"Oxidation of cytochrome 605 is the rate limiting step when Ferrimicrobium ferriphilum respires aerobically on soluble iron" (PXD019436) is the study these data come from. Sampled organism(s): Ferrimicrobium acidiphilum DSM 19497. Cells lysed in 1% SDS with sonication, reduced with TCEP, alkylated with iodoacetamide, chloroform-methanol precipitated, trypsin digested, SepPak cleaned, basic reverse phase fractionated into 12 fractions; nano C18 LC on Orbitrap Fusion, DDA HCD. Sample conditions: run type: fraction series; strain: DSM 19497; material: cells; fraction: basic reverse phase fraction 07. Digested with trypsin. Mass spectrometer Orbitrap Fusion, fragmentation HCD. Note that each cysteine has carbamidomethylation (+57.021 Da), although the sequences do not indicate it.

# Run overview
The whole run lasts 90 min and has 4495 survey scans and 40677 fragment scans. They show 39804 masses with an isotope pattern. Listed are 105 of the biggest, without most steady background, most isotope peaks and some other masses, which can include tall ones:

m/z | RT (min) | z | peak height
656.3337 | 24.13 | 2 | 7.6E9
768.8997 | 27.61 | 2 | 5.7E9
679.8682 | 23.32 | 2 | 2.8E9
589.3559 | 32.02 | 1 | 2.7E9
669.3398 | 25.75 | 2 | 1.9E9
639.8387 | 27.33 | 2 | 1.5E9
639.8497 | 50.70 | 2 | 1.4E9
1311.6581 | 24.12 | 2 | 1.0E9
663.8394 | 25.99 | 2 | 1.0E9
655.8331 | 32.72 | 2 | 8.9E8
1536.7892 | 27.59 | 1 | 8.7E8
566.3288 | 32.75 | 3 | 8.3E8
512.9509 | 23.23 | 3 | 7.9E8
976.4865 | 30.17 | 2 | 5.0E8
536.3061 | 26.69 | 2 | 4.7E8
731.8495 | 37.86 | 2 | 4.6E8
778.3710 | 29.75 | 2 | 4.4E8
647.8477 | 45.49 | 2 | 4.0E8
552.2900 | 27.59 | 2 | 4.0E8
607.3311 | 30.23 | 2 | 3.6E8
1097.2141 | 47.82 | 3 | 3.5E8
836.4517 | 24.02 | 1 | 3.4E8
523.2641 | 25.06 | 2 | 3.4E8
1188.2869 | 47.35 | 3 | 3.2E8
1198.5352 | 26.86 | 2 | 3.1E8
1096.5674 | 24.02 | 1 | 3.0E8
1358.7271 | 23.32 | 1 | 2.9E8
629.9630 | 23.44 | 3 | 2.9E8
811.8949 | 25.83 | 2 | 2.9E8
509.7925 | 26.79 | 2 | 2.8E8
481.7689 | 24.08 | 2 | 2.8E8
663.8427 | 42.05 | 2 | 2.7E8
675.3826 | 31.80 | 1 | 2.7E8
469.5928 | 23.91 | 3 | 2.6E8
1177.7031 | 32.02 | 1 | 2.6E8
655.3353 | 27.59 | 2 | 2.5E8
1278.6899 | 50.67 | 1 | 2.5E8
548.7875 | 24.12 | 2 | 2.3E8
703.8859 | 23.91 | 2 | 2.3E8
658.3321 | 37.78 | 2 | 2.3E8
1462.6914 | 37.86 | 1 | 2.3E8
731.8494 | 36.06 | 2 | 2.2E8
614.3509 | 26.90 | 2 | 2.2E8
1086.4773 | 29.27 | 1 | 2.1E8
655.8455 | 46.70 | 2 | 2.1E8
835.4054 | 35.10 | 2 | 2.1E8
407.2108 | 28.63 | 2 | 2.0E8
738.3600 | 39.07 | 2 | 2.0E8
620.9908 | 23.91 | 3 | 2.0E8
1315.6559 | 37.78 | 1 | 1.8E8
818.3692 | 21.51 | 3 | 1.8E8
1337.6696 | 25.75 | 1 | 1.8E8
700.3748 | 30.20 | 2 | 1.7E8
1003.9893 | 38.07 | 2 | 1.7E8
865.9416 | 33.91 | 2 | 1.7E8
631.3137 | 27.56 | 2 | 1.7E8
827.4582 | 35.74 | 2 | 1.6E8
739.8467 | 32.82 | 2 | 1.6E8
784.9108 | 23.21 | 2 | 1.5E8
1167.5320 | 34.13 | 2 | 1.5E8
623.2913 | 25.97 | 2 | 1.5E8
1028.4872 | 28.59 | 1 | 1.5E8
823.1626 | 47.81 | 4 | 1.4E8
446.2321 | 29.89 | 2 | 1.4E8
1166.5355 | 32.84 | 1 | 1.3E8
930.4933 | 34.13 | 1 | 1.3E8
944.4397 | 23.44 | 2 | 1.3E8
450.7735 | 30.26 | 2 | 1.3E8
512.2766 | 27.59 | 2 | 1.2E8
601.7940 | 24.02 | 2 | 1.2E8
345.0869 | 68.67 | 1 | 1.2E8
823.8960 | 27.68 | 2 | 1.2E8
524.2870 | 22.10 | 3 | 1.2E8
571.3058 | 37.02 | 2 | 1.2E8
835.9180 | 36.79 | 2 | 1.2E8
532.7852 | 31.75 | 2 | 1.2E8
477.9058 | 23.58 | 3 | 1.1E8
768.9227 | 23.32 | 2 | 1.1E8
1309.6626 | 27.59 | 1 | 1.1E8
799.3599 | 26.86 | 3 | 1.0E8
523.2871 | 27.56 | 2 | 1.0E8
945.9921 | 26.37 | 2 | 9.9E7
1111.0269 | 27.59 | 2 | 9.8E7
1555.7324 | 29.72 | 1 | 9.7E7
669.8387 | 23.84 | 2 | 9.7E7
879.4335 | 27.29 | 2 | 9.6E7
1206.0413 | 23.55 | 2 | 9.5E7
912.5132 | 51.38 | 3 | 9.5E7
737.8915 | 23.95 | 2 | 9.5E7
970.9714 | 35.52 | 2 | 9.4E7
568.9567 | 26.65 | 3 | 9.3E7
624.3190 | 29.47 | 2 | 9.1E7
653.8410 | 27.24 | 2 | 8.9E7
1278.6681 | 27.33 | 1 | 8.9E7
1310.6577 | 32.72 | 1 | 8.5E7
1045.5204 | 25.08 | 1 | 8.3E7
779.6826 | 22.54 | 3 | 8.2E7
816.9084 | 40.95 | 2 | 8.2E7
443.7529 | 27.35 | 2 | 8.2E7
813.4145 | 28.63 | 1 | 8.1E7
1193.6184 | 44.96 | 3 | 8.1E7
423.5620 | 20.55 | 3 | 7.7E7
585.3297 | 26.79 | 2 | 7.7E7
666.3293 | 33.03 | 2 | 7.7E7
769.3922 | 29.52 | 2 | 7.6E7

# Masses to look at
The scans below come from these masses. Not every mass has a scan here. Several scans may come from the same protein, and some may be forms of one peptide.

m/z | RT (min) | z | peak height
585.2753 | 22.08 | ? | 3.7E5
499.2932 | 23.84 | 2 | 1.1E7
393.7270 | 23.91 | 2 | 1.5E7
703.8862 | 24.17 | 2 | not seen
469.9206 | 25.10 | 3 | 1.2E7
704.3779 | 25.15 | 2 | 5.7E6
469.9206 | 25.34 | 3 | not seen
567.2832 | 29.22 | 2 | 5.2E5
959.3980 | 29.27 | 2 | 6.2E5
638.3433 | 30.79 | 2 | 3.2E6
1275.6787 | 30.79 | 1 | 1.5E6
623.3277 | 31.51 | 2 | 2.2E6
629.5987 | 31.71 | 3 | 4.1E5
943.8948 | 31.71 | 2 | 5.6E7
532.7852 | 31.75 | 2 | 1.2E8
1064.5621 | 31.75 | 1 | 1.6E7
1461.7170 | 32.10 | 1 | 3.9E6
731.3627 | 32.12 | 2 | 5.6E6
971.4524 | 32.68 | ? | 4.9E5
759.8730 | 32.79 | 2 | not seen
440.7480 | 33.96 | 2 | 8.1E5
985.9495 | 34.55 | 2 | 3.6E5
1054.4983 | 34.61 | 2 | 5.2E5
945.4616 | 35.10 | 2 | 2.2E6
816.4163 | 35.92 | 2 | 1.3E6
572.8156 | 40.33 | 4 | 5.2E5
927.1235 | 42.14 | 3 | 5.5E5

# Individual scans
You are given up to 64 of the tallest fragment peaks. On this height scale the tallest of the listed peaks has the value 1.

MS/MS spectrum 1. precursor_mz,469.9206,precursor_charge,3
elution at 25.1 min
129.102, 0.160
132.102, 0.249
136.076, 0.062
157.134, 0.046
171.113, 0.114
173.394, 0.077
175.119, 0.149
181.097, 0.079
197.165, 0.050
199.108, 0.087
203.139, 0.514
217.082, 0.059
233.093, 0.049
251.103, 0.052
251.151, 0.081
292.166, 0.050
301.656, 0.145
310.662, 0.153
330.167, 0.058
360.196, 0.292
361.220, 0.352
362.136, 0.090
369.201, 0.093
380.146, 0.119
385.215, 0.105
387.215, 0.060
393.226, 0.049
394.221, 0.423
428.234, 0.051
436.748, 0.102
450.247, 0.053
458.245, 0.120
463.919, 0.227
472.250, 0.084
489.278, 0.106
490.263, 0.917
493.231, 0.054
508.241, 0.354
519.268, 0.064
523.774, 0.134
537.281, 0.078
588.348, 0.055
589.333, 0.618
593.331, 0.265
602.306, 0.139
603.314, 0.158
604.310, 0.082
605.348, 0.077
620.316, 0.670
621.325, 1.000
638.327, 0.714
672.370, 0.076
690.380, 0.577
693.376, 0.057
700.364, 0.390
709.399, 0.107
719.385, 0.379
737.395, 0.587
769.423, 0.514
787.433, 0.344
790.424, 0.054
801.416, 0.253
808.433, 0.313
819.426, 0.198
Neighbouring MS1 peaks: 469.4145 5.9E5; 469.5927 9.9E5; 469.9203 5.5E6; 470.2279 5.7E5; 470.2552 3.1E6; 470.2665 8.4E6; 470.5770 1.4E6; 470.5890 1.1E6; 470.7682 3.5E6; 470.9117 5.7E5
Assignments:
* 175.119 = y1
* 361.220 = y3
* 490.263 = y4
* 589.333 = y5
* 690.380 = y6
* 787.433 = y7
* 394.221 = y7^2
* 292.166 = b2
* 508.241 = b4
* 621.325 = b5
* 819.426 = b7
* 472.250 = y4-H2O
* 672.370 = y6-H2O
* 769.423 = y7-H2O
* 385.215 = y7-H2O^2
* 181.097 = b3-H2O^2
* 603.314 = b5-H2O
* 700.364 = b6-H2O
* 801.416 = b7-H2O
* 593.331 = a5
* 463.919 = p-H2O^3
* 171.113 = internal PT-CO
* 199.108 = internal PT
* 217.082 = internal SE
* 233.093 = internal YS-H2O
* 251.103 = internal YS
* 330.167 = internal SEI
* 362.136 = internal YSE-H2O
* 380.146 = internal YSE
* 493.231 = internal YSEI
* 136.076 = immonium Y
Candidates, best first:
  KYSEIPTVQ(deam)SVR - confident, 99%
Source protein: Putative ABC transporter-binding protein (FEAC_27220, A0A0D8FQH5)

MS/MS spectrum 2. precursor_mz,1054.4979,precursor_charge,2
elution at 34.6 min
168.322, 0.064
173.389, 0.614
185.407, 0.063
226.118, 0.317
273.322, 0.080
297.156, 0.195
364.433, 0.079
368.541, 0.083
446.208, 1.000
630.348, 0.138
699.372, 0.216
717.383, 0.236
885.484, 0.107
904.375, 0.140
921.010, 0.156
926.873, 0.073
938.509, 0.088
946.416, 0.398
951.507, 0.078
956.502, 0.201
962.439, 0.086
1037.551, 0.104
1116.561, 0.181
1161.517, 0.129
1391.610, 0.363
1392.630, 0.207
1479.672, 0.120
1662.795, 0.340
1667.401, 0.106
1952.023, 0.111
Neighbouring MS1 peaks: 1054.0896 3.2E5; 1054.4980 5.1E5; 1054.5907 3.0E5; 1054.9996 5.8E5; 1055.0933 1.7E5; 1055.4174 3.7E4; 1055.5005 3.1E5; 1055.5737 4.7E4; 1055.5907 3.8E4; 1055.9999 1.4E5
Assignments:
* 446.208 = y4
* 1391.610 = y13
* 630.348 = b7
* 717.383 = b8
* 885.484 = b10
* 956.502 = b11
* 1662.795 = b17
* 699.372 = b8-H2O
* 938.509 = b11-H2O
* 1037.551 = b12-H2O
* 226.118 = internal PQ
* 297.156 = internal PQA
Candidates, best first:
  SLITSGASPAAVTTM(ox)EEPQAM - fairly confident, 90%
Source protein: Putative ABC transporter-binding protein (FEAC_27220, A0A0D8FQH5)

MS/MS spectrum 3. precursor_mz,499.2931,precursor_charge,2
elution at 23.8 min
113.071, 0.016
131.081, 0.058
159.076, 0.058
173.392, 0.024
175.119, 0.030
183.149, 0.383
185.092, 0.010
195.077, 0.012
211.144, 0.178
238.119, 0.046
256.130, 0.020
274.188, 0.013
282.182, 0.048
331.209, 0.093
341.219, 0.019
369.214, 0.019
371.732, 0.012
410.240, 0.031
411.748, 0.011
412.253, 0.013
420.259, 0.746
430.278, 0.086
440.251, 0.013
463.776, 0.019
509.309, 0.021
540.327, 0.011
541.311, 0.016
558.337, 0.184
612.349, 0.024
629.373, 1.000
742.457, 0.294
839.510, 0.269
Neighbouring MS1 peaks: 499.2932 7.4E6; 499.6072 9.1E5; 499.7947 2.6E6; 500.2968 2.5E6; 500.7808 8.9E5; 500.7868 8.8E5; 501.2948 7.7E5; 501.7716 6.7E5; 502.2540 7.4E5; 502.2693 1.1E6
Assignments:
* 175.119 = y1
* 274.188 = y2
* 331.209 = y3
* 430.278 = y4
* 558.337 = y5
* 629.373 = y6
* 742.457 = y7
* 371.732 = y7^2
* 839.510 = y8
* 420.259 = y8^2
* 463.776 = y9^2
* 159.076 = b2
* 256.130 = b3
* 369.214 = b4
* 440.251 = b5
* 541.311 = y5-NH3
* 612.349 = y6-NH3
* 411.748 = y8-NH3^2
* 238.119 = b3-H2O
* 131.081 = a2
* 341.219 = a4
* 412.253 = a5
* 183.149 = internal PI-CO
* 185.092 = internal SP
* 211.144 = internal PI
* 282.182 = internal PIA
* 410.240 = internal PIAQ
* 509.309 = internal PIAQV
Candidates, best first:
  ASPIAQVGVR - confident, 99%
Source protein: Putative ABC transporter-binding protein (FEAC_27220, A0A0D8FQH5)

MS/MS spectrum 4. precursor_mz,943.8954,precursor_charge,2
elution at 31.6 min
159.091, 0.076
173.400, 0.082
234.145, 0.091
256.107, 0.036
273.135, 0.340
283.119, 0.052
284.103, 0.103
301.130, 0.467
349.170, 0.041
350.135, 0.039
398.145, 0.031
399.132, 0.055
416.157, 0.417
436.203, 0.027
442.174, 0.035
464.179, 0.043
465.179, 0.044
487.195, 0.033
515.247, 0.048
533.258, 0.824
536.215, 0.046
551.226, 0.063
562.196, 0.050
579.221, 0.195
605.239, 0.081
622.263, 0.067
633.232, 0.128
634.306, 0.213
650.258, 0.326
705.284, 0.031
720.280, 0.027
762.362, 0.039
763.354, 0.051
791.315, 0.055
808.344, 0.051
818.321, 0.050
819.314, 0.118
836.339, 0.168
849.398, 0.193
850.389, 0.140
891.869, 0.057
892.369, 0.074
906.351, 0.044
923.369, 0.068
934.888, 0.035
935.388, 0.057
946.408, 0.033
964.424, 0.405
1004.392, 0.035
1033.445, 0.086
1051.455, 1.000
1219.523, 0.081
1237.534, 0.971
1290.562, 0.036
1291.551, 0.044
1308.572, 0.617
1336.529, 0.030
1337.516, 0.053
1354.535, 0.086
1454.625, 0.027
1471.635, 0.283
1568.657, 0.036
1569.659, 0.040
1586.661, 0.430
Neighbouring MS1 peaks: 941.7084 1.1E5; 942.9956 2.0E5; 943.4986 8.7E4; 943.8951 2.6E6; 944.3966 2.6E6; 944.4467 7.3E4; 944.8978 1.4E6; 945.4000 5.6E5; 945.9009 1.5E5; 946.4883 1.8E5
Assignments:
* 234.145 = y2
* 349.170 = y3
* 436.203 = y4
* 533.258 = y5
* 634.306 = y6
* 762.362 = y7
* 849.398 = y8
* 964.424 = y9
* 1051.455 = y10
* 1237.534 = y11
* 1308.572 = y12
* 1471.635 = y13
* 1586.661 = y14
* 301.130 = b2
* 416.157 = b3
* 579.221 = b4
* 650.258 = b5
* 836.339 = b6
* 923.369 = b7
* 1354.535 = b11
* 515.247 = y5-H2O
* 946.408 = y9-H2O
* 1033.445 = y10-H2O
* 1219.523 = y11-H2O
* 1290.562 = y12-H2O
* 1291.551 = y12-NH3
* 1568.657 = y14-H2O
* 283.119 = b2-H2O
* 284.103 = b2-NH3
* 398.145 = b3-H2O
* 399.132 = b3-NH3
* 562.196 = b4-NH3
* 633.232 = b5-NH3
* 818.321 = b6-H2O
* 819.314 = b6-NH3
* 906.351 = b7-NH3
* 1336.529 = b11-H2O
* 1337.516 = b11-NH3
* 273.135 = a2
* 551.226 = a4
* 622.263 = a5
* 808.344 = a6
* 934.888 = p-H2O^2
* 935.388 = p-NH3^2
* 350.135 = internal DYA
* 465.179 = internal WDY
* 536.215 = internal WDYA
* 159.091 = immonium W
* 1569.659 = y14-H2O+i
Candidates, best first:
  NWDYAWSN(deam)SQTPSDSK - fairly confident, 90%
  NWDYAWSNSQ(deam)TPSDSK - doubtful, 10%
Source protein: Putative ABC transporter-binding protein (FEAC_27220, A0A0D8FQH5)

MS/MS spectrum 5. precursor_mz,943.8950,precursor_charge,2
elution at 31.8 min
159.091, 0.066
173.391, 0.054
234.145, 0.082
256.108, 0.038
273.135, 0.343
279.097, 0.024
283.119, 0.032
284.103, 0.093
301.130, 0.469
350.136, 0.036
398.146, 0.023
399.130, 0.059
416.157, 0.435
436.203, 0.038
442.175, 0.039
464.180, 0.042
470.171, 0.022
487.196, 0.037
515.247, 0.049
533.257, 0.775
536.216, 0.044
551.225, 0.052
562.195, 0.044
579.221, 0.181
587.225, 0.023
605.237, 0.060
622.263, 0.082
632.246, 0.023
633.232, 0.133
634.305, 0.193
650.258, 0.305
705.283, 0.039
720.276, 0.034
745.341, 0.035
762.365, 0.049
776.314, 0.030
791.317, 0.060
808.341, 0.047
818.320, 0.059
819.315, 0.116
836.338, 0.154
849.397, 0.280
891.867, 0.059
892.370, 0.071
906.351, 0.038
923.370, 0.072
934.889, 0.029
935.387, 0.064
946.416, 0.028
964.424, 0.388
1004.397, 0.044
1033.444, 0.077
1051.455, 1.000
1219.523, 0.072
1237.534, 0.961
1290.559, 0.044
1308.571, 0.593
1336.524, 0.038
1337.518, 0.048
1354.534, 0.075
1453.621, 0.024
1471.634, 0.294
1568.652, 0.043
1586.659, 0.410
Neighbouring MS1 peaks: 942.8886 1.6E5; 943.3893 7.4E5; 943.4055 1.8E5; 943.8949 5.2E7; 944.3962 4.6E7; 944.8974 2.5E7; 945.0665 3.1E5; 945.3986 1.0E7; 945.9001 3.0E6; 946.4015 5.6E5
Same precursor as scan 4 and at about the same time. Shared peaks include that scan's y7, y8, y9, y10, y11, y12, y13 and y14.
Assignments:
* 234.145 = y2
* 436.203 = y4
* 533.257 = y5
* 634.305 = y6
* 762.365 = y7
* 849.397 = y8
* 964.424 = y9
* 1051.455 = y10
* 1237.534 = y11
* 1308.571 = y12
* 1471.634 = y13
* 1586.659 = y14
* 301.130 = b2
* 416.157 = b3
* 579.221 = b4
* 650.258 = b5
* 836.338 = b6
* 923.370 = b7
* 1354.534 = b11
* 515.247 = y5-H2O
* 745.341 = y7-NH3
* 946.416 = y9-H2O
* 1033.444 = y10-H2O
* 1219.523 = y11-H2O
* 1290.559 = y12-H2O
* 1453.621 = y13-H2O
* 1568.652 = y14-H2O
* 283.119 = b2-H2O
* 284.103 = b2-NH3
* 398.146 = b3-H2O
* 399.130 = b3-NH3
* 562.195 = b4-NH3
* 632.246 = b5-H2O
* 633.232 = b5-NH3
* 818.320 = b6-H2O
* 819.315 = b6-NH3
* 906.351 = b7-NH3
* 1336.524 = b11-H2O
* 1337.518 = b11-NH3
* 273.135 = a2
* 551.225 = a4
* 622.263 = a5
* 808.341 = a6
* 934.889 = p-H2O^2
* 935.387 = p-NH3^2
* 279.097 = internal DY
* 350.136 = internal DYA
* 536.216 = internal WDYA
* 159.091 = immonium W
Candidates, best first:
  NWDYAWSN(deam)SQTPSDSK - confident, 99%
Source protein: Putative ABC transporter-binding protein (FEAC_27220, A0A0D8FQH5)

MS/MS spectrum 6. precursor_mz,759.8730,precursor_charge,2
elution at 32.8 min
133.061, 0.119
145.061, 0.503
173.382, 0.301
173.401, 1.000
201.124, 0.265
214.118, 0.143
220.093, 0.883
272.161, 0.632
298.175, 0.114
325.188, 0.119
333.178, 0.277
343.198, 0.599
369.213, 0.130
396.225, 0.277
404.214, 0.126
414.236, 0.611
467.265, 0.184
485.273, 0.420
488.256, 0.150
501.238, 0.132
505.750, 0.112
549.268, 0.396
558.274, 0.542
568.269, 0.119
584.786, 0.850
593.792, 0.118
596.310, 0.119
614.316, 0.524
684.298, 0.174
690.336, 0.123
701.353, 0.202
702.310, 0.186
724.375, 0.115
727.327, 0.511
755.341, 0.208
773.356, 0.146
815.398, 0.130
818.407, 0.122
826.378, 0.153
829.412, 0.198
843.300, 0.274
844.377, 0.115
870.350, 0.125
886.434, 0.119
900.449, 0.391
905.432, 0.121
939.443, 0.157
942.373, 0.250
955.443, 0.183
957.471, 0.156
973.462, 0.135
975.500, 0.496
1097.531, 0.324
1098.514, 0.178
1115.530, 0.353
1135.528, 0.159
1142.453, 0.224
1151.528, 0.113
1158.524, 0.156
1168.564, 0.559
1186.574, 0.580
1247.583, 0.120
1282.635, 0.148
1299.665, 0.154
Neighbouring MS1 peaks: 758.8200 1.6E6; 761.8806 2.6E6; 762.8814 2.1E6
Assignments:
* 133.061 = y2
* 220.093 = y3
* 333.178 = y4
* 404.214 = y5
* 690.336 = y8
* 818.407 = y9
* 905.432 = y10
* 1247.583 = y14
* 272.161 = b3
* 343.198 = b4
* 414.236 = b5
* 485.273 = b6
* 614.316 = b7
* 701.353 = b8
* 829.412 = b9
* 900.449 = b10
* 1115.530 = b12
* 1186.574 = b13
* 1299.665 = b14
* 1158.524 = y13-H2O
* 325.188 = b4-H2O
* 396.225 = b5-H2O
* 467.265 = b6-H2O
* 596.310 = b7-H2O
* 1097.531 = b12-H2O
* 1098.514 = b12-NH3
* 1168.564 = b13-H2O
* 1282.635 = b14-NH3
* 145.061 = internal SG
* 201.124 = internal LS
* 214.118 = internal AAA
Candidates, best first:
  SALAAAESQANTALSGG - confident, 99%
Source protein: Putative ABC transporter-binding protein (FEAC_27220, A0A0D8FQH5)

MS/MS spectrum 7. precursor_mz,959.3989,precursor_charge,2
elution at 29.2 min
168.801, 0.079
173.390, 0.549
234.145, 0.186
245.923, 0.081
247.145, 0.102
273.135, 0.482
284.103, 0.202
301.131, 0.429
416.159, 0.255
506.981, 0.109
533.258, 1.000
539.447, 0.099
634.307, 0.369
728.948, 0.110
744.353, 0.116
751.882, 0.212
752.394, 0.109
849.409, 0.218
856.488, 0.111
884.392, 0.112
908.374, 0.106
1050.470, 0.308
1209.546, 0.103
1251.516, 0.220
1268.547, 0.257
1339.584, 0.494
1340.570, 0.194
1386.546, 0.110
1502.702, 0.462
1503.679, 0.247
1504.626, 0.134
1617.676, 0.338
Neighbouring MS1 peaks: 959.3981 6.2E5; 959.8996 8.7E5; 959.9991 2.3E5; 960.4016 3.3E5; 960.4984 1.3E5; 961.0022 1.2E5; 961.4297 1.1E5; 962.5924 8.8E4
Against scan 4, this peptide measures about 31.01 Da heavier. Shared peaks include scan 4's b2, b3, y2, y5 and y6. Shifted by that mass: scan 4's y11 to 1268.547, y12 to 1339.584, y14 to 1617.676.
Assignments:
* 234.145 = y2
* 533.258 = y5
* 634.307 = y6
* 1050.470 = y10
* 1268.547 = y11
* 1339.584 = y12
* 1617.676 = y14
* 301.131 = b2
* 416.159 = b3
* 744.353 = y7-H2O
* 1251.516 = y11-NH3
* 284.103 = b2-NH3
* 273.135 = a2
Candidates, best first:
  NWDYAW(diox)SNSQTPSDSK - fairly confident, 90%
Source protein: Putative ABC transporter-binding protein (FEAC_27220, A0A0D8FQH5)

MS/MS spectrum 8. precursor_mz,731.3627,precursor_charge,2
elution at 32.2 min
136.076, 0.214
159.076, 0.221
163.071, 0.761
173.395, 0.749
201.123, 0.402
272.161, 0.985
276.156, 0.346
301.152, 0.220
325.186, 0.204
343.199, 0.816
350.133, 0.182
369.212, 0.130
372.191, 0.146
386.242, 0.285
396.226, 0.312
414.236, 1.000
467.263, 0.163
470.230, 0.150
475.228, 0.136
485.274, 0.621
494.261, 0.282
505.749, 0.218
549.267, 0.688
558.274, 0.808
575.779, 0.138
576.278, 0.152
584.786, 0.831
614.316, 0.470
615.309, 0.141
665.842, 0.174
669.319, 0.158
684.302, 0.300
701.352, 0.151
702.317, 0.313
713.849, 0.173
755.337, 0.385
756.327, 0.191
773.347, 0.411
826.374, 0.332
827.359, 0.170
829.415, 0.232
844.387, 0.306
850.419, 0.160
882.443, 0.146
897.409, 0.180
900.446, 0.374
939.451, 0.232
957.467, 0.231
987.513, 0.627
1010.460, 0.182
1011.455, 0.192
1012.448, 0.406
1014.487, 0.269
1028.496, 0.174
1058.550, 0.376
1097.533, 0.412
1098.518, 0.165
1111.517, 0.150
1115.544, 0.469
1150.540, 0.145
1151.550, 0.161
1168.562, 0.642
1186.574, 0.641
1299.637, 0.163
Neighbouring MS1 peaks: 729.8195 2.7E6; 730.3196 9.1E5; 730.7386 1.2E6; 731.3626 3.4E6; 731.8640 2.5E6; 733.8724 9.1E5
Against scan 6, this peptide measures about 57.02 Da lighter. Recurring here: scan 6's b5, b6, b7, b8, b9, b10, b12 and b13. Moved by the same mass: that scan's y3 to 163.071 (y2 here), y4 to 276.156 (y3 here).
Assignments:
* 163.071 = y2
* 276.156 = y3
* 159.076 = b2
* 272.161 = b3
* 343.199 = b4
* 414.236 = b5
* 485.274 = b6
* 614.316 = b7
* 701.352 = b8
* 829.415 = b9
* 900.446 = b10
* 1014.487 = b11
* 1115.544 = b12
* 1186.574 = b13
* 615.309 = y7-H2O
* 325.186 = b4-H2O
* 396.226 = b5-H2O
* 467.263 = b6-H2O
* 882.443 = b10-H2O
* 1097.533 = b12-H2O
* 1098.518 = b12-NH3
* 1168.562 = b13-H2O
* 386.242 = a5
* 201.123 = internal LS
Candidates, best first:
  SALAAAESQANTALSG - confident, 99%
Source protein: Putative ABC transporter-binding protein (FEAC_27220, A0A0D8FQH5)

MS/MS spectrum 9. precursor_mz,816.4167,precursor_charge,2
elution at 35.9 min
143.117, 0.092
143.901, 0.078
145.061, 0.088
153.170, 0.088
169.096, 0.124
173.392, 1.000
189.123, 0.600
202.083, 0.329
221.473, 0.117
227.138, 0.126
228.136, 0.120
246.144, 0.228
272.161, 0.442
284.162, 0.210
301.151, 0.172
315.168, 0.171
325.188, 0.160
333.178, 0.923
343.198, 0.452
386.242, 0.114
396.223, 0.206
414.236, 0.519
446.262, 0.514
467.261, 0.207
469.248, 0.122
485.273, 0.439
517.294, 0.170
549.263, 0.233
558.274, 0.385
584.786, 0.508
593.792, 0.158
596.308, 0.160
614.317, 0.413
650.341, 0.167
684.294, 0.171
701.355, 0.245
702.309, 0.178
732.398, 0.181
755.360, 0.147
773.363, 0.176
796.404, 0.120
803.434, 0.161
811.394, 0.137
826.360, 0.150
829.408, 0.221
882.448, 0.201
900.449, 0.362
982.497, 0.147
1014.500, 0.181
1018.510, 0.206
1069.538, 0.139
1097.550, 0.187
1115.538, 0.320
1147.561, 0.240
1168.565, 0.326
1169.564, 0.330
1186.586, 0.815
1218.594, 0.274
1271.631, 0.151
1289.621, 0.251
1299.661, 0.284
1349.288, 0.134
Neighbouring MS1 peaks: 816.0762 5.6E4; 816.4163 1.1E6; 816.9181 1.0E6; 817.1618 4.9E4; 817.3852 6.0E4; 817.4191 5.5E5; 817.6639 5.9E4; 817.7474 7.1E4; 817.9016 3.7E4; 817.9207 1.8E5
Against scan 6, the neutral mass is about 113.09 Da heavier. Recurring here: scan 6's b6, b7, b8, b9, b10, b12, b13 and b14. Shifted by that mass: that scan's y2 to 246.144 (y3 here), y3 to 333.178 (y4 here), y4 to 446.262 (y5 here), y5 to 517.294 (y6 here), y8 to 803.434 (y9 here).
Assignments:
* 189.123 = y2
* 246.144 = y3
* 333.178 = y4
* 446.262 = y5
* 517.294 = y6
* 732.398 = y8
* 803.434 = y9
* 1018.510 = y11
* 1147.561 = y12
* 1218.594 = y13
* 1289.621 = y14
* 272.161 = b3
* 343.198 = b4
* 414.236 = b5
* 485.273 = b6
* 614.317 = b7
* 701.355 = b8
* 829.408 = b9
* 900.449 = b10
* 1014.500 = b11
* 1115.538 = b12
* 1186.586 = b13
* 1299.661 = b14
* 228.136 = y3-H2O
* 315.168 = y4-H2O
* 1271.631 = y14-H2O
* 325.188 = b4-H2O
* 396.223 = b5-H2O
* 467.261 = b6-H2O
* 596.308 = b7-H2O
* 811.394 = b9-H2O
* 882.448 = b10-H2O
* 1168.565 = b13-H2O
* 1169.564 = b13-NH3
* 386.242 = a5
* 145.061 = internal SG
* 202.083 = internal SGG
Candidates, best first:
  SALAAAESQANTALSGGL - confident, 99%
Source protein: Putative ABC transporter-binding protein (FEAC_27220, A0A0D8FQH5)

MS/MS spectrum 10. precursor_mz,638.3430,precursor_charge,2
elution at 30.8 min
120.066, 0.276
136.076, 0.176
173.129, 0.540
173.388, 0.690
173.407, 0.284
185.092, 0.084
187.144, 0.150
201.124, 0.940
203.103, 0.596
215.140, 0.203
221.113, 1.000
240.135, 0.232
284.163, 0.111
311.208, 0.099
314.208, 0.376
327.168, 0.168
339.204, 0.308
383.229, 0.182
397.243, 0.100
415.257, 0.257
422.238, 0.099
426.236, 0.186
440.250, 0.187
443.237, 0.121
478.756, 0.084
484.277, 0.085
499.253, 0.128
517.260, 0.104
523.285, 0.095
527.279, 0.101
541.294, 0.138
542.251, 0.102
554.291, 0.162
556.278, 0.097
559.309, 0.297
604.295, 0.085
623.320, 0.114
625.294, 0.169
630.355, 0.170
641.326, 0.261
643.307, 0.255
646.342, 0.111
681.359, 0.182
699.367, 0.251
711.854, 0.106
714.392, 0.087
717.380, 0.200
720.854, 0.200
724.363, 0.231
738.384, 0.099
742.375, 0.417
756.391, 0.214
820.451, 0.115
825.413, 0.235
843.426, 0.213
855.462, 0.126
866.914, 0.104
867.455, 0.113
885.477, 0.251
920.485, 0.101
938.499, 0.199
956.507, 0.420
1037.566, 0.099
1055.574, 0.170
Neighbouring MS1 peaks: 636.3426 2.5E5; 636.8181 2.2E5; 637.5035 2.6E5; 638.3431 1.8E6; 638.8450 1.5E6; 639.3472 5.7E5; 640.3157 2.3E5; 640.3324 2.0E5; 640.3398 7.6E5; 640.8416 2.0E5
Compared with scan 2, this peptide measures about 832.31 Da lighter. The peaks in common include that scan's b8, b10 and b11.
Assignments:
* 120.066 = y1
* 221.113 = y2
* 646.342 = y7
* 201.124 = b2
* 314.208 = b3
* 415.257 = b4
* 559.309 = b6
* 717.380 = b8
* 885.477 = b10
* 956.507 = b11
* 1055.574 = b12
* 203.103 = y2-H2O
* 756.391 = y9-H2O
* 843.426 = y10-H2O
* 397.243 = b4-H2O
* 484.277 = b5-H2O
* 541.294 = b6-H2O
* 699.367 = b8-H2O
* 867.455 = b10-H2O
* 938.499 = b11-H2O
* 1037.566 = b12-H2O
* 173.129 = a2
* 185.092 = internal SP
* 187.144 = internal IT-CO
* 215.140 = internal IT
* 240.135 = internal PAA
* 327.168 = internal ASPA
* 339.204 = internal PAAV
* 440.250 = internal PAAVT
Candidates, best first:
  SLITSGASPAAVTT - confident, 99%
Source protein: Putative ABC transporter-binding protein (FEAC_27220, A0A0D8FQH5)

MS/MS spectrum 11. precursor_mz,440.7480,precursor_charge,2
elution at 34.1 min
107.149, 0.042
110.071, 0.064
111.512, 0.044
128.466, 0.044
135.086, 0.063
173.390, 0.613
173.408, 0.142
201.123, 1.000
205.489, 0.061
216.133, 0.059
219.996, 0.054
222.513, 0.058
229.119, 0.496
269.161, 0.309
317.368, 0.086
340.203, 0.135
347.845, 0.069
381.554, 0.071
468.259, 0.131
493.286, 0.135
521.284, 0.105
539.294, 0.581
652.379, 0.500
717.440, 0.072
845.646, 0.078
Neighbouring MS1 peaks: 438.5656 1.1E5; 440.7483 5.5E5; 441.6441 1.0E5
Assignments:
* 269.161 = y2
* 340.203 = y3
* 468.259 = y4
* 539.294 = y5
* 652.379 = y6
* 229.119 = b2
* 201.123 = a2
* 110.071 = immonium H
Candidates, best first:
  DLLAQAHL - confident, 99%
Source protein: Putative ABC transporter-binding protein (FEAC_27220, A0A0D8FQH5)

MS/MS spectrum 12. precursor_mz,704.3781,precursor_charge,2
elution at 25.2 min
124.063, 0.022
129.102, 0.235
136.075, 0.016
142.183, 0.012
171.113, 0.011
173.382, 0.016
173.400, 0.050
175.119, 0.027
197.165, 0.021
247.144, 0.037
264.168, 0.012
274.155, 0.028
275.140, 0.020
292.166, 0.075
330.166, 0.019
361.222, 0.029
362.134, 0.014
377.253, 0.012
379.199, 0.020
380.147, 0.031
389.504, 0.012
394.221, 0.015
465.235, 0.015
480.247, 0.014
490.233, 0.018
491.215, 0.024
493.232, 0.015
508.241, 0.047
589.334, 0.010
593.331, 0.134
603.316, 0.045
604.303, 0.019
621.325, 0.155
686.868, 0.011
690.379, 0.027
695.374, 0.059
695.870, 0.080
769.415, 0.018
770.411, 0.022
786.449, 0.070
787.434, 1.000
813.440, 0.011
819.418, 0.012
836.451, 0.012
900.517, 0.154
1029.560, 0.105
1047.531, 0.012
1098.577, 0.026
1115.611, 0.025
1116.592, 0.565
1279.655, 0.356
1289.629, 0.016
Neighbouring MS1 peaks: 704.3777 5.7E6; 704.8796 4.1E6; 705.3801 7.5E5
The same neutral mass as scan 1, in a different charge state and at about the same time. Shared peaks include that scan's b4, b5, y1, y3, y5, y6, y7 and y7^2.
Assignments:
* 175.119 = y1
* 361.222 = y3
* 589.334 = y5
* 690.379 = y6
* 787.434 = y7
* 394.221 = y7^2
* 900.517 = y8
* 1029.560 = y9
* 1116.592 = y10
* 1279.655 = y11
* 292.166 = b2
* 379.199 = b3
* 508.241 = b4
* 621.325 = b5
* 1047.531 = b9
* 769.415 = y7-H2O
* 770.411 = y7-NH3
* 1098.577 = y10-H2O
* 274.155 = b2-H2O
* 275.140 = b2-NH3
* 490.233 = b4-H2O
* 491.215 = b4-NH3
* 603.316 = b5-H2O
* 604.303 = b5-NH3
* 264.168 = a2
* 480.247 = a4
* 593.331 = a5
* 695.374 = p-H2O^2
* 695.870 = p-NH3^2
* 330.166 = internal SEI
* 362.134 = internal YSE-H2O
* 380.147 = internal YSE
* 493.232 = internal YSEI
* 136.075 = immonium Y
Candidates, best first:
  KYSEIPTVQ(deam)SVR - confident, 98%
Source protein: Putative ABC transporter-binding protein (FEAC_27220, A0A0D8FQH5)

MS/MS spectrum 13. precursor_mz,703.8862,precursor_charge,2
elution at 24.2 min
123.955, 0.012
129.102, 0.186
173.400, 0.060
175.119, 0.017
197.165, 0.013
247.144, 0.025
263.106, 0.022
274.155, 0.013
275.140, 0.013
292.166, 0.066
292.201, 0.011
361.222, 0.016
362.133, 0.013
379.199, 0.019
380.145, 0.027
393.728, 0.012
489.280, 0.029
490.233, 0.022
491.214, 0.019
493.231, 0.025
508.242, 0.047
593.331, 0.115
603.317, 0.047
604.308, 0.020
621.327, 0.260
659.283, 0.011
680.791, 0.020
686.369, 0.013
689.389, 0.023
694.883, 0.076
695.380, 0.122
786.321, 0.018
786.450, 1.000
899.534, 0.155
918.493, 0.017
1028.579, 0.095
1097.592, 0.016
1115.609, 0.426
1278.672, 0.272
Against scan 1, the neutral mass is about 0.98 Da lighter. The peaks in common include scan 1's b2, b4, b5, y1 and y3. Shifted by that mass, divided by the ion's charge: scan 1's y4 to 489.280, y7 to 786.450, y7^2 to 393.728.
Assignments:
* 175.119 = y1
* 361.222 = y3
* 489.280 = y4
* 786.450 = y7
* 393.728 = y7^2
* 899.534 = y8
* 1028.579 = y9
* 1115.609 = y10
* 1278.672 = y11
* 292.166 = b2
* 379.199 = b3
* 508.242 = b4
* 621.327 = b5
* 918.493 = b8
* 1097.592 = y10-H2O
* 274.155 = b2-H2O
* 275.140 = b2-NH3
* 490.233 = b4-H2O
* 491.214 = b4-NH3
* 603.317 = b5-H2O
* 593.331 = a5
* 694.883 = p-H2O^2
* 695.380 = p-NH3^2
* 362.133 = internal YSE-H2O
* 380.145 = internal YSE
* 493.231 = internal YSEI
Candidates, best first:
  KYSEIPTVQSVR - confident, 99%
Source protein: Putative ABC transporter-binding protein (FEAC_27220, A0A0D8FQH5)

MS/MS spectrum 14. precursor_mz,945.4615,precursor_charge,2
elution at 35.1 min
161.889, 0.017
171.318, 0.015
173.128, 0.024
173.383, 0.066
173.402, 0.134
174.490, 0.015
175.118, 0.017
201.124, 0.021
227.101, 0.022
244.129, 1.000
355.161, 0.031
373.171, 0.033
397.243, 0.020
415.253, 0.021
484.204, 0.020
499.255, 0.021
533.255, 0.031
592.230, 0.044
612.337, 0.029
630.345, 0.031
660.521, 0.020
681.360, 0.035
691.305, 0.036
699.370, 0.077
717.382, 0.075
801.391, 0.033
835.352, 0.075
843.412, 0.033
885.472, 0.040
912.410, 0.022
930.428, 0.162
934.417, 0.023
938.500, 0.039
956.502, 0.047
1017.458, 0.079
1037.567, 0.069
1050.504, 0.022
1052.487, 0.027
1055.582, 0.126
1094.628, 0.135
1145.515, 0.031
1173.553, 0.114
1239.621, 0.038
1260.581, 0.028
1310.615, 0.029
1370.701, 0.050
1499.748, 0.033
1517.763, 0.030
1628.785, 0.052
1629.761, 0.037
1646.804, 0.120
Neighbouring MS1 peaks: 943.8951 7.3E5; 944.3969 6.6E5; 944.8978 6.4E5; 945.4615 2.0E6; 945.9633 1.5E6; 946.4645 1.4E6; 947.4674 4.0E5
Compared with scan 10, this peptide measures about 614.24 Da heavier. Shared peaks include that scan's b2, b4, b8, b10, b11 and b12. Moved by the same mass: that scan's y2 to 835.352 (y7 here), y7 to 1260.581 (y12 here).
Assignments:
* 244.129 = y2
* 373.171 = y3
* 835.352 = y7
* 934.417 = y8
* 1173.553 = y11
* 1260.581 = y12
* 201.124 = b2
* 415.253 = b4
* 630.345 = b7
* 717.382 = b8
* 885.472 = b10
* 956.502 = b11
* 1055.582 = b12
* 1517.763 = b16
* 1646.804 = b17
* 227.101 = y2-NH3
* 355.161 = y3-H2O
* 484.204 = y4-H2O
* 397.243 = b4-H2O
* 612.337 = b7-H2O
* 699.370 = b8-H2O
* 938.500 = b11-H2O
* 1037.567 = b12-H2O
* 1370.701 = b15-H2O
* 1499.748 = b16-H2O
* 1628.785 = b17-H2O
* 173.128 = a2
Candidates, best first:
  SLITSGASPAAVTTMEEPQ - confident, 99%
Source protein: Putative ABC transporter-binding protein (FEAC_27220, A0A0D8FQH5)

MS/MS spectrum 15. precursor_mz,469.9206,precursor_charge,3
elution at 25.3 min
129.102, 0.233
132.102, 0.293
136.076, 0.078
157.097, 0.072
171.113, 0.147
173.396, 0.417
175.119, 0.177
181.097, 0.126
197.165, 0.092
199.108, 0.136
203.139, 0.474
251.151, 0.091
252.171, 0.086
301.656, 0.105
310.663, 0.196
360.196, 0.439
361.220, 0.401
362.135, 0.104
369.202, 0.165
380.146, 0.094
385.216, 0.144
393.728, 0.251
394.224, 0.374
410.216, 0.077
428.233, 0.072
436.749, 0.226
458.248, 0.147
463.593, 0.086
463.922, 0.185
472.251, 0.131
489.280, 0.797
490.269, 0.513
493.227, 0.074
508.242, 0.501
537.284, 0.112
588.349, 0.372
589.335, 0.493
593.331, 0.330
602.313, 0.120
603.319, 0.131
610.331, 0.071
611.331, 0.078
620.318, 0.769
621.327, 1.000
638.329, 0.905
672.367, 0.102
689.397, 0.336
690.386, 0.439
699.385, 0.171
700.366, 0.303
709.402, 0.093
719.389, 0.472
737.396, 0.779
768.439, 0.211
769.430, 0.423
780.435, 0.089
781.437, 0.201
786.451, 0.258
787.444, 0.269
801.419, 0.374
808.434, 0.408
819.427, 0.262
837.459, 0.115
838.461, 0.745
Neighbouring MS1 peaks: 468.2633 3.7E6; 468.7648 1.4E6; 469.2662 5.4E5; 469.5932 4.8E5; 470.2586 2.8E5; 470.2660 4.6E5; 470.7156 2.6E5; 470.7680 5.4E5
The same precursor as scan 1 and at about the same time. Shared peaks include scan 1's b7, y1, y3, y4, y5, y6, y7 and y7^2.
Assignments:
* 175.119 = y1
* 361.220 = y3
* 490.269 = y4
* 589.335 = y5
* 690.386 = y6
* 787.444 = y7
* 394.224 = y7^2
* 508.242 = b4
* 621.327 = b5
* 819.427 = b7
* 410.216 = b7^2
* 472.251 = y4-H2O
* 672.367 = y6-H2O
* 769.430 = y7-H2O
* 385.216 = y7-H2O^2
* 181.097 = b3-H2O^2
* 603.319 = b5-H2O
* 700.366 = b6-H2O
* 801.419 = b7-H2O
* 593.331 = a5
* 463.922 = p-H2O^3
* 362.135 = internal YSE-H2O
* 380.146 = internal YSE
* 493.227 = internal YSEI
* 136.076 = immonium Y
Candidates, best first:
  KYSEIPTVQ(deam)SVR - leaning, 65%
  KYSEIPTVQSVR at M+1 - doubtful, 30%
Source protein: Putative ABC transporter-binding protein (FEAC_27220, A0A0D8FQH5)

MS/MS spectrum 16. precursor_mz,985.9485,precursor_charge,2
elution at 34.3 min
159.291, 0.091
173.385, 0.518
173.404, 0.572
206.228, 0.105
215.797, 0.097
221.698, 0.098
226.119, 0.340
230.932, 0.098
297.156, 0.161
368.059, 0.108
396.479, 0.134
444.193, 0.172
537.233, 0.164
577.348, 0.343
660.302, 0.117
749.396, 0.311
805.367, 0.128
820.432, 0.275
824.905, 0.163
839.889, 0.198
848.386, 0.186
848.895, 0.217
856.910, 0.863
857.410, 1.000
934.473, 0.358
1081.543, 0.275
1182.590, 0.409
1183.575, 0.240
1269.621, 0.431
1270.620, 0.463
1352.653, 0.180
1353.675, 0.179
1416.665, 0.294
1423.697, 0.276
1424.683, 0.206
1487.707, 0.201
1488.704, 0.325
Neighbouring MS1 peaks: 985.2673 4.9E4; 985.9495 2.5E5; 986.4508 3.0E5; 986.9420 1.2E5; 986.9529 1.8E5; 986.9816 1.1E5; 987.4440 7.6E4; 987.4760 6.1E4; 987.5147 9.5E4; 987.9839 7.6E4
Assignments:
* 577.348 = y5
* 749.396 = y7
* 820.432 = y8
* 934.473 = y9
* 1081.543 = y10
* 1182.590 = y11
* 1269.621 = y12
* 1416.665 = y13
* 1487.707 = y14
* 856.910 = y16^2
* 1352.653 = y13-CH4SO
* 1423.697 = y14-CH4SO
* 824.905 = y16-CH4SO^2
* 848.386 = y16-NH3^2
* 537.233 = b5-H2O
* 297.156 = internal PQA
* 444.193 = internal PQAM(ox)
* 848.895 = y16-NH3^2+i
* 857.410 = y16^2+i
* 1270.620 = y12+i
* 1488.704 = y14+i
Candidates, best first:
  EEPQAM(ox)STFNAGDAAFLR - confident, 99%
Source protein: Putative ABC transporter-binding protein (FEAC_27220, A0A0D8FQH5)

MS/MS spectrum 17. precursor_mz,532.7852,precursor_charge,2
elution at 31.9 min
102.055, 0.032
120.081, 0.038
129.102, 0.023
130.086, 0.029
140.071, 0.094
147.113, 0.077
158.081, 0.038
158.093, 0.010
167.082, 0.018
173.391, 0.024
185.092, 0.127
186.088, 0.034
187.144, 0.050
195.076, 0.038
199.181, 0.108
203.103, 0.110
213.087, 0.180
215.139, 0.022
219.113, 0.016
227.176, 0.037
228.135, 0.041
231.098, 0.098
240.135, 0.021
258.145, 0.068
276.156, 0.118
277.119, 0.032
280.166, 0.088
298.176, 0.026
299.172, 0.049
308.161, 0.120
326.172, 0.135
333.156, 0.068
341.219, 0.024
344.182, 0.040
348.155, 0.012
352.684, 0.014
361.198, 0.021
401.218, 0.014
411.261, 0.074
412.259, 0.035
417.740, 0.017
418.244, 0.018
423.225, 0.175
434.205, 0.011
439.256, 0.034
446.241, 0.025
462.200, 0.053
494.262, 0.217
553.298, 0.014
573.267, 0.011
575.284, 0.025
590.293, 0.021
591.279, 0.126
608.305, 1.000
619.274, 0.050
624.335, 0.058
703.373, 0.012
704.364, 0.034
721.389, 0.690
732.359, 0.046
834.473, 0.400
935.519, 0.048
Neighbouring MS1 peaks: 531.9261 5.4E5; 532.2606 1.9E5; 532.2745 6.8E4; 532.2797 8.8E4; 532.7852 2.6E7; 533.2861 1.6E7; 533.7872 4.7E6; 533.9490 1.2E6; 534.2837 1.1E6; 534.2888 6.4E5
Assignments:
* 147.113 = y1
* 276.156 = y2
* 423.225 = y3
* 494.262 = y4
* 608.305 = y5
* 721.389 = y6
* 361.198 = y6^2
* 834.473 = y7
* 417.740 = y7^2
* 935.519 = y8
* 231.098 = b2
* 344.182 = b3
* 129.102 = y1-H2O
* 130.086 = y1-NH3
* 258.145 = y2-H2O
* 590.293 = y5-H2O
* 591.279 = y5-NH3
* 703.373 = y6-H2O
* 704.364 = y6-NH3
* 352.684 = y6-NH3^2
* 213.087 = b2-H2O
* 326.172 = b3-H2O
* 439.256 = b4-H2O
* 553.298 = b5-H2O
* 624.335 = b6-H2O
* 102.055 = a1
* 203.103 = a2
* 158.093 = internal NA-CO
* 186.088 = internal NA
* 187.144 = internal TL-CO
* 199.181 = internal LI-CO
* 215.139 = internal TL
* 219.113 = internal AF
* 227.176 = internal LI
* 228.135 = internal IN
* 277.119 = internal FE
* 299.172 = internal INA
* 333.156 = internal NAF
* 341.219 = internal LIN
* 348.155 = internal AFE
* 412.259 = internal LINA
* 446.241 = internal INAF
* 462.200 = internal NAFE
* 120.081 = immonium F
* 418.244 = y7^2+i
Candidates, best first:
  Q(deam)TLINAFEK - confident, 99%
Source protein: Putative ABC transporter-binding protein (FEAC_27220, A0A0D8FQH5)

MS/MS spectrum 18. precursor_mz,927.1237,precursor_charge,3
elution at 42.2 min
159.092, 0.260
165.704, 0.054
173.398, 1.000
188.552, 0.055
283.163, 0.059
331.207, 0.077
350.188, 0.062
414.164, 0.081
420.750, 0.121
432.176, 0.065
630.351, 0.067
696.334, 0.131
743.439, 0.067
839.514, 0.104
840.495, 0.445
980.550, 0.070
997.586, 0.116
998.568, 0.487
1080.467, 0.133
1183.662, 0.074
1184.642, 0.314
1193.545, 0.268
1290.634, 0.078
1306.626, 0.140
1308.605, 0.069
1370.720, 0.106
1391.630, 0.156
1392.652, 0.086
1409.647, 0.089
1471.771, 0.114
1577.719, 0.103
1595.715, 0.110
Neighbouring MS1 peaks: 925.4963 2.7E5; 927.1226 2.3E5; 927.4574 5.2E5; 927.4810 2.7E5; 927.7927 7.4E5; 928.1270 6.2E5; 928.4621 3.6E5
Assignments:
* 331.207 = y3
* 630.351 = y6
* 743.439 = y7
* 840.495 = y8
* 420.750 = y8^2
* 998.568 = y10
* 1184.642 = y11
* 1370.720 = y12
* 1471.771 = y13
* 1308.605 = b15
* 1409.647 = b16
* 1595.715 = b17
* 980.550 = y10-H2O
* 432.176 = b5-H2O
* 1391.630 = b16-H2O
* 1577.719 = b17-H2O
* 159.092 = immonium W
Candidates, best first:
  SSSTSPSGSATSGTITWWASPIAQ(deam)VGVR - fairly confident, 85%
Source protein: Putative ABC transporter-binding protein (FEAC_27220, A0A0D8FQH5)

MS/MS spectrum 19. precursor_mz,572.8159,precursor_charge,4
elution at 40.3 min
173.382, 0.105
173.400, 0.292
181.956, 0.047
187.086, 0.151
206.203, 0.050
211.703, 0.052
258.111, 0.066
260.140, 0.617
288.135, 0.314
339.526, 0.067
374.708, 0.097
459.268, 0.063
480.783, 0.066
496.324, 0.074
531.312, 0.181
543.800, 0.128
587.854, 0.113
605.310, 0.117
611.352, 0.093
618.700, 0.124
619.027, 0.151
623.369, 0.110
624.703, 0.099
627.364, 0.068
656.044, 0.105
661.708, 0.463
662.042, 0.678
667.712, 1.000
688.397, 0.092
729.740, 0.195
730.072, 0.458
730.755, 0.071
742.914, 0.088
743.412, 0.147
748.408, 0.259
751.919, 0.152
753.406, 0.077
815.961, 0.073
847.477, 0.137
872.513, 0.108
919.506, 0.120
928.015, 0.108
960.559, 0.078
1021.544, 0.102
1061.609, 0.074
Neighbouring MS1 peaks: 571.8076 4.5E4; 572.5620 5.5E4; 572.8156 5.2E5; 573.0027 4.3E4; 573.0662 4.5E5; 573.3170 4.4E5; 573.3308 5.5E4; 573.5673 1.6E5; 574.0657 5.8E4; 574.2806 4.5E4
Assignments:
* 496.324 = y4
* 611.352 = y5
* 748.408 = y6
* 374.708 = y6^2
* 847.477 = y7
* 960.559 = y8
* 480.783 = y8^2
* 1061.609 = y9
* 531.312 = y9^2
* 587.854 = y10^2
* 623.369 = y11^2
* 751.919 = y13^2
* 815.961 = y14^2
* 872.513 = y15^2
* 624.703 = y16^3
* 667.712 = y17^3
* 729.740 = y18^3
* 288.135 = b2
* 742.914 = y13-H2O^2
* 743.412 = y13-NH3^2
* 928.015 = y16-NH3^2
* 605.310 = b10-H2O^2
* 260.140 = a2
* 730.072 = y18^3+i
Candidates, best first:
  TWEQLKQEALTLVHDHLVK - confident, 99%
Source protein: Putative ABC transporter-binding protein (FEAC_27220, A0A0D8FQH5)

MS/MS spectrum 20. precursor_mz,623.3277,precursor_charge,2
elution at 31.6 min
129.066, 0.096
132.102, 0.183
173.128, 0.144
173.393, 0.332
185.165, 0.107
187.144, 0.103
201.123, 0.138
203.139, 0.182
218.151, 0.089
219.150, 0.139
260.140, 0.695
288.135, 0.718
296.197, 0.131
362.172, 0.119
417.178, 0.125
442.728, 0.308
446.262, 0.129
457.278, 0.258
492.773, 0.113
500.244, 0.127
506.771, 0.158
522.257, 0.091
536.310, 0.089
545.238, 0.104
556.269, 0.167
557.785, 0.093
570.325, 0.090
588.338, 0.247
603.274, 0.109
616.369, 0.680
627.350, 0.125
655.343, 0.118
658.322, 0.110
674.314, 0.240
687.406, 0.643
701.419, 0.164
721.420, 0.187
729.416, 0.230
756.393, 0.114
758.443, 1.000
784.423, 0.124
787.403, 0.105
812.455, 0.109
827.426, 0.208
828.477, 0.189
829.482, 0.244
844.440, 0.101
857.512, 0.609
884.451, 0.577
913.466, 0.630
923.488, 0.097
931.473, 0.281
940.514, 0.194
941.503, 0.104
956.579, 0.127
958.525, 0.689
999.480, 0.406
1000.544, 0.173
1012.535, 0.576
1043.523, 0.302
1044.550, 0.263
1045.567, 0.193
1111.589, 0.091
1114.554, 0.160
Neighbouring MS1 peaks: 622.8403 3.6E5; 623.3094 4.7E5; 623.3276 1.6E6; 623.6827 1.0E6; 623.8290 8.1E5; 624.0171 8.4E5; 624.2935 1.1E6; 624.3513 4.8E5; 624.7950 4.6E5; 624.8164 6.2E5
Assignments:
* 132.102 = y1
* 203.139 = y2
* 588.338 = y5
* 701.419 = y6
* 829.482 = y7
* 958.525 = y8
* 288.135 = b2
* 417.178 = b3
* 545.238 = b4
* 658.322 = b5
* 1043.523 = b8
* 522.257 = b8^2
* 1114.554 = b9
* 557.785 = b9^2
* 570.325 = y5-H2O
* 812.455 = y7-NH3
* 940.514 = y8-H2O
* 941.503 = y8-NH3
* 260.140 = a2
Candidates, best first:
  TWEQLKQEAL - confident, 99%
Source protein: Putative ABC transporter-binding protein (FEAC_27220, A0A0D8FQH5)

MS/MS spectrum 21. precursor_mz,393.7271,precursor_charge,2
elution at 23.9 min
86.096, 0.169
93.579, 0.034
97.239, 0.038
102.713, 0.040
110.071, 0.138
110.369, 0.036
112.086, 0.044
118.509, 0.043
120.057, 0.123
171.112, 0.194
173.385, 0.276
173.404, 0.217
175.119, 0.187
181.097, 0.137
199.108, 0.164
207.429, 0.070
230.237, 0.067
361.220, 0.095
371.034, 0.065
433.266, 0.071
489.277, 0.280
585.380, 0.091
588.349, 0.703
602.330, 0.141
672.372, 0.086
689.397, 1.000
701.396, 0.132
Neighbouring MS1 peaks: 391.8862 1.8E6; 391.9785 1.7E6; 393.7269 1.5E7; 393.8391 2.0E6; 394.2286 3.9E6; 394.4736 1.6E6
Relative to scan 13, this peptide measures about 620.32 Da lighter. Shared peaks include that scan's y1, y3 and y4.
Assignments:
* 175.119 = y1
* 361.220 = y3
* 489.277 = y4
* 588.349 = y5
* 689.397 = y6
* 199.108 = b2
* 672.372 = y6-NH3
* 181.097 = b2-H2O
* 171.112 = a2
* 112.086 = immonium R-NH3
Candidates, best first:
  PTVQSVR - confident, 99%
Source protein: Putative ABC transporter-binding protein (FEAC_27220, A0A0D8FQH5)

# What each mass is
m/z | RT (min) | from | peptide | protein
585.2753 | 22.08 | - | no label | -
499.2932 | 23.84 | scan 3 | ASPIAQVGVR | Putative ABC transporter-binding protein (A0A0D8FQH5)
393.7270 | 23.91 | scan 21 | PTVQSVR | Putative ABC transporter-binding protein (A0A0D8FQH5)
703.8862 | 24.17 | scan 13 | KYSEIPTVQSVR | Putative ABC transporter-binding protein (A0A0D8FQH5)
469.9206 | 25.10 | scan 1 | KYSEIPTVQ(deam)SVR | Putative ABC transporter-binding protein (A0A0D8FQH5)
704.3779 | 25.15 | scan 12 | KYSEIPTVQ(deam)SVR | Putative ABC transporter-binding protein (A0A0D8FQH5)
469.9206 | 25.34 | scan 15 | KYSEIPTVQ(deam)SVR (uncertain) | Putative ABC transporter-binding protein (A0A0D8FQH5)
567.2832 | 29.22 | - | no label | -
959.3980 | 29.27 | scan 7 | NWDYAW(diox)SNSQTPSDSK | Putative ABC transporter-binding protein (A0A0D8FQH5)
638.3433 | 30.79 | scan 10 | SLITSGASPAAVTT | Putative ABC transporter-binding protein (A0A0D8FQH5)
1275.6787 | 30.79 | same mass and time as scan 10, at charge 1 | SLITSGASPAAVTT | Putative ABC transporter-binding protein (A0A0D8FQH5)
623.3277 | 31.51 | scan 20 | TWEQLKQEAL | Putative ABC transporter-binding protein (A0A0D8FQH5)
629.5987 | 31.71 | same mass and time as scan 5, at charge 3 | NWDYAWSN(deam)SQTPSDSK | Putative ABC transporter-binding protein (A0A0D8FQH5)
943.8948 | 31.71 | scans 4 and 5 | NWDYAWSN(deam)SQTPSDSK | Putative ABC transporter-binding protein (A0A0D8FQH5)
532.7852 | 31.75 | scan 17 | Q(deam)TLINAFEK | Putative ABC transporter-binding protein (A0A0D8FQH5)
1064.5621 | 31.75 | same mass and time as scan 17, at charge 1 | Q(deam)TLINAFEK | Putative ABC transporter-binding protein (A0A0D8FQH5)
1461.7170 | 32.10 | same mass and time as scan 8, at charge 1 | SALAAAESQANTALSG | Putative ABC transporter-binding protein (A0A0D8FQH5)
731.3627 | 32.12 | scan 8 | SALAAAESQANTALSG | Putative ABC transporter-binding protein (A0A0D8FQH5)
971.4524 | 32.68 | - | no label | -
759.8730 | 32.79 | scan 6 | SALAAAESQANTALSGG | Putative ABC transporter-binding protein (A0A0D8FQH5)
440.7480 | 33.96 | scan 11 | DLLAQAHL | Putative ABC transporter-binding protein (A0A0D8FQH5)
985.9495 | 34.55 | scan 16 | EEPQAM(ox)STFNAGDAAFLR | Putative ABC transporter-binding protein (A0A0D8FQH5)
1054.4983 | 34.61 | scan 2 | SLITSGASPAAVTTM(ox)EEPQAM | Putative ABC transporter-binding protein (A0A0D8FQH5)
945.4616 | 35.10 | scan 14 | SLITSGASPAAVTTMEEPQ | Putative ABC transporter-binding protein (A0A0D8FQH5)
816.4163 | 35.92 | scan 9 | SALAAAESQANTALSGGL | Putative ABC transporter-binding protein (A0A0D8FQH5)
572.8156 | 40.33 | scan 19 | TWEQLKQEALTLVHDHLVK | Putative ABC transporter-binding protein (A0A0D8FQH5)
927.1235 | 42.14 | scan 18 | SSSTSPSGSATSGTITWWASPIAQ(deam)VGVR | Putative ABC transporter-binding protein (A0A0D8FQH5)

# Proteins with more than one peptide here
- Scans 1, 2, 3, 4, 5, 6, 7, 8, 9, 10, 11, 12, 13, 14, 15, 16, 17, 18, 19, 20 and 21: 16 peptides of Putative ABC transporter-binding protein (FEAC_27220, A0A0D8FQH5). These scans cover residues 38-74, 173-180, 185-203, 255-303, 363-374 and 428-445 of its 445 residues.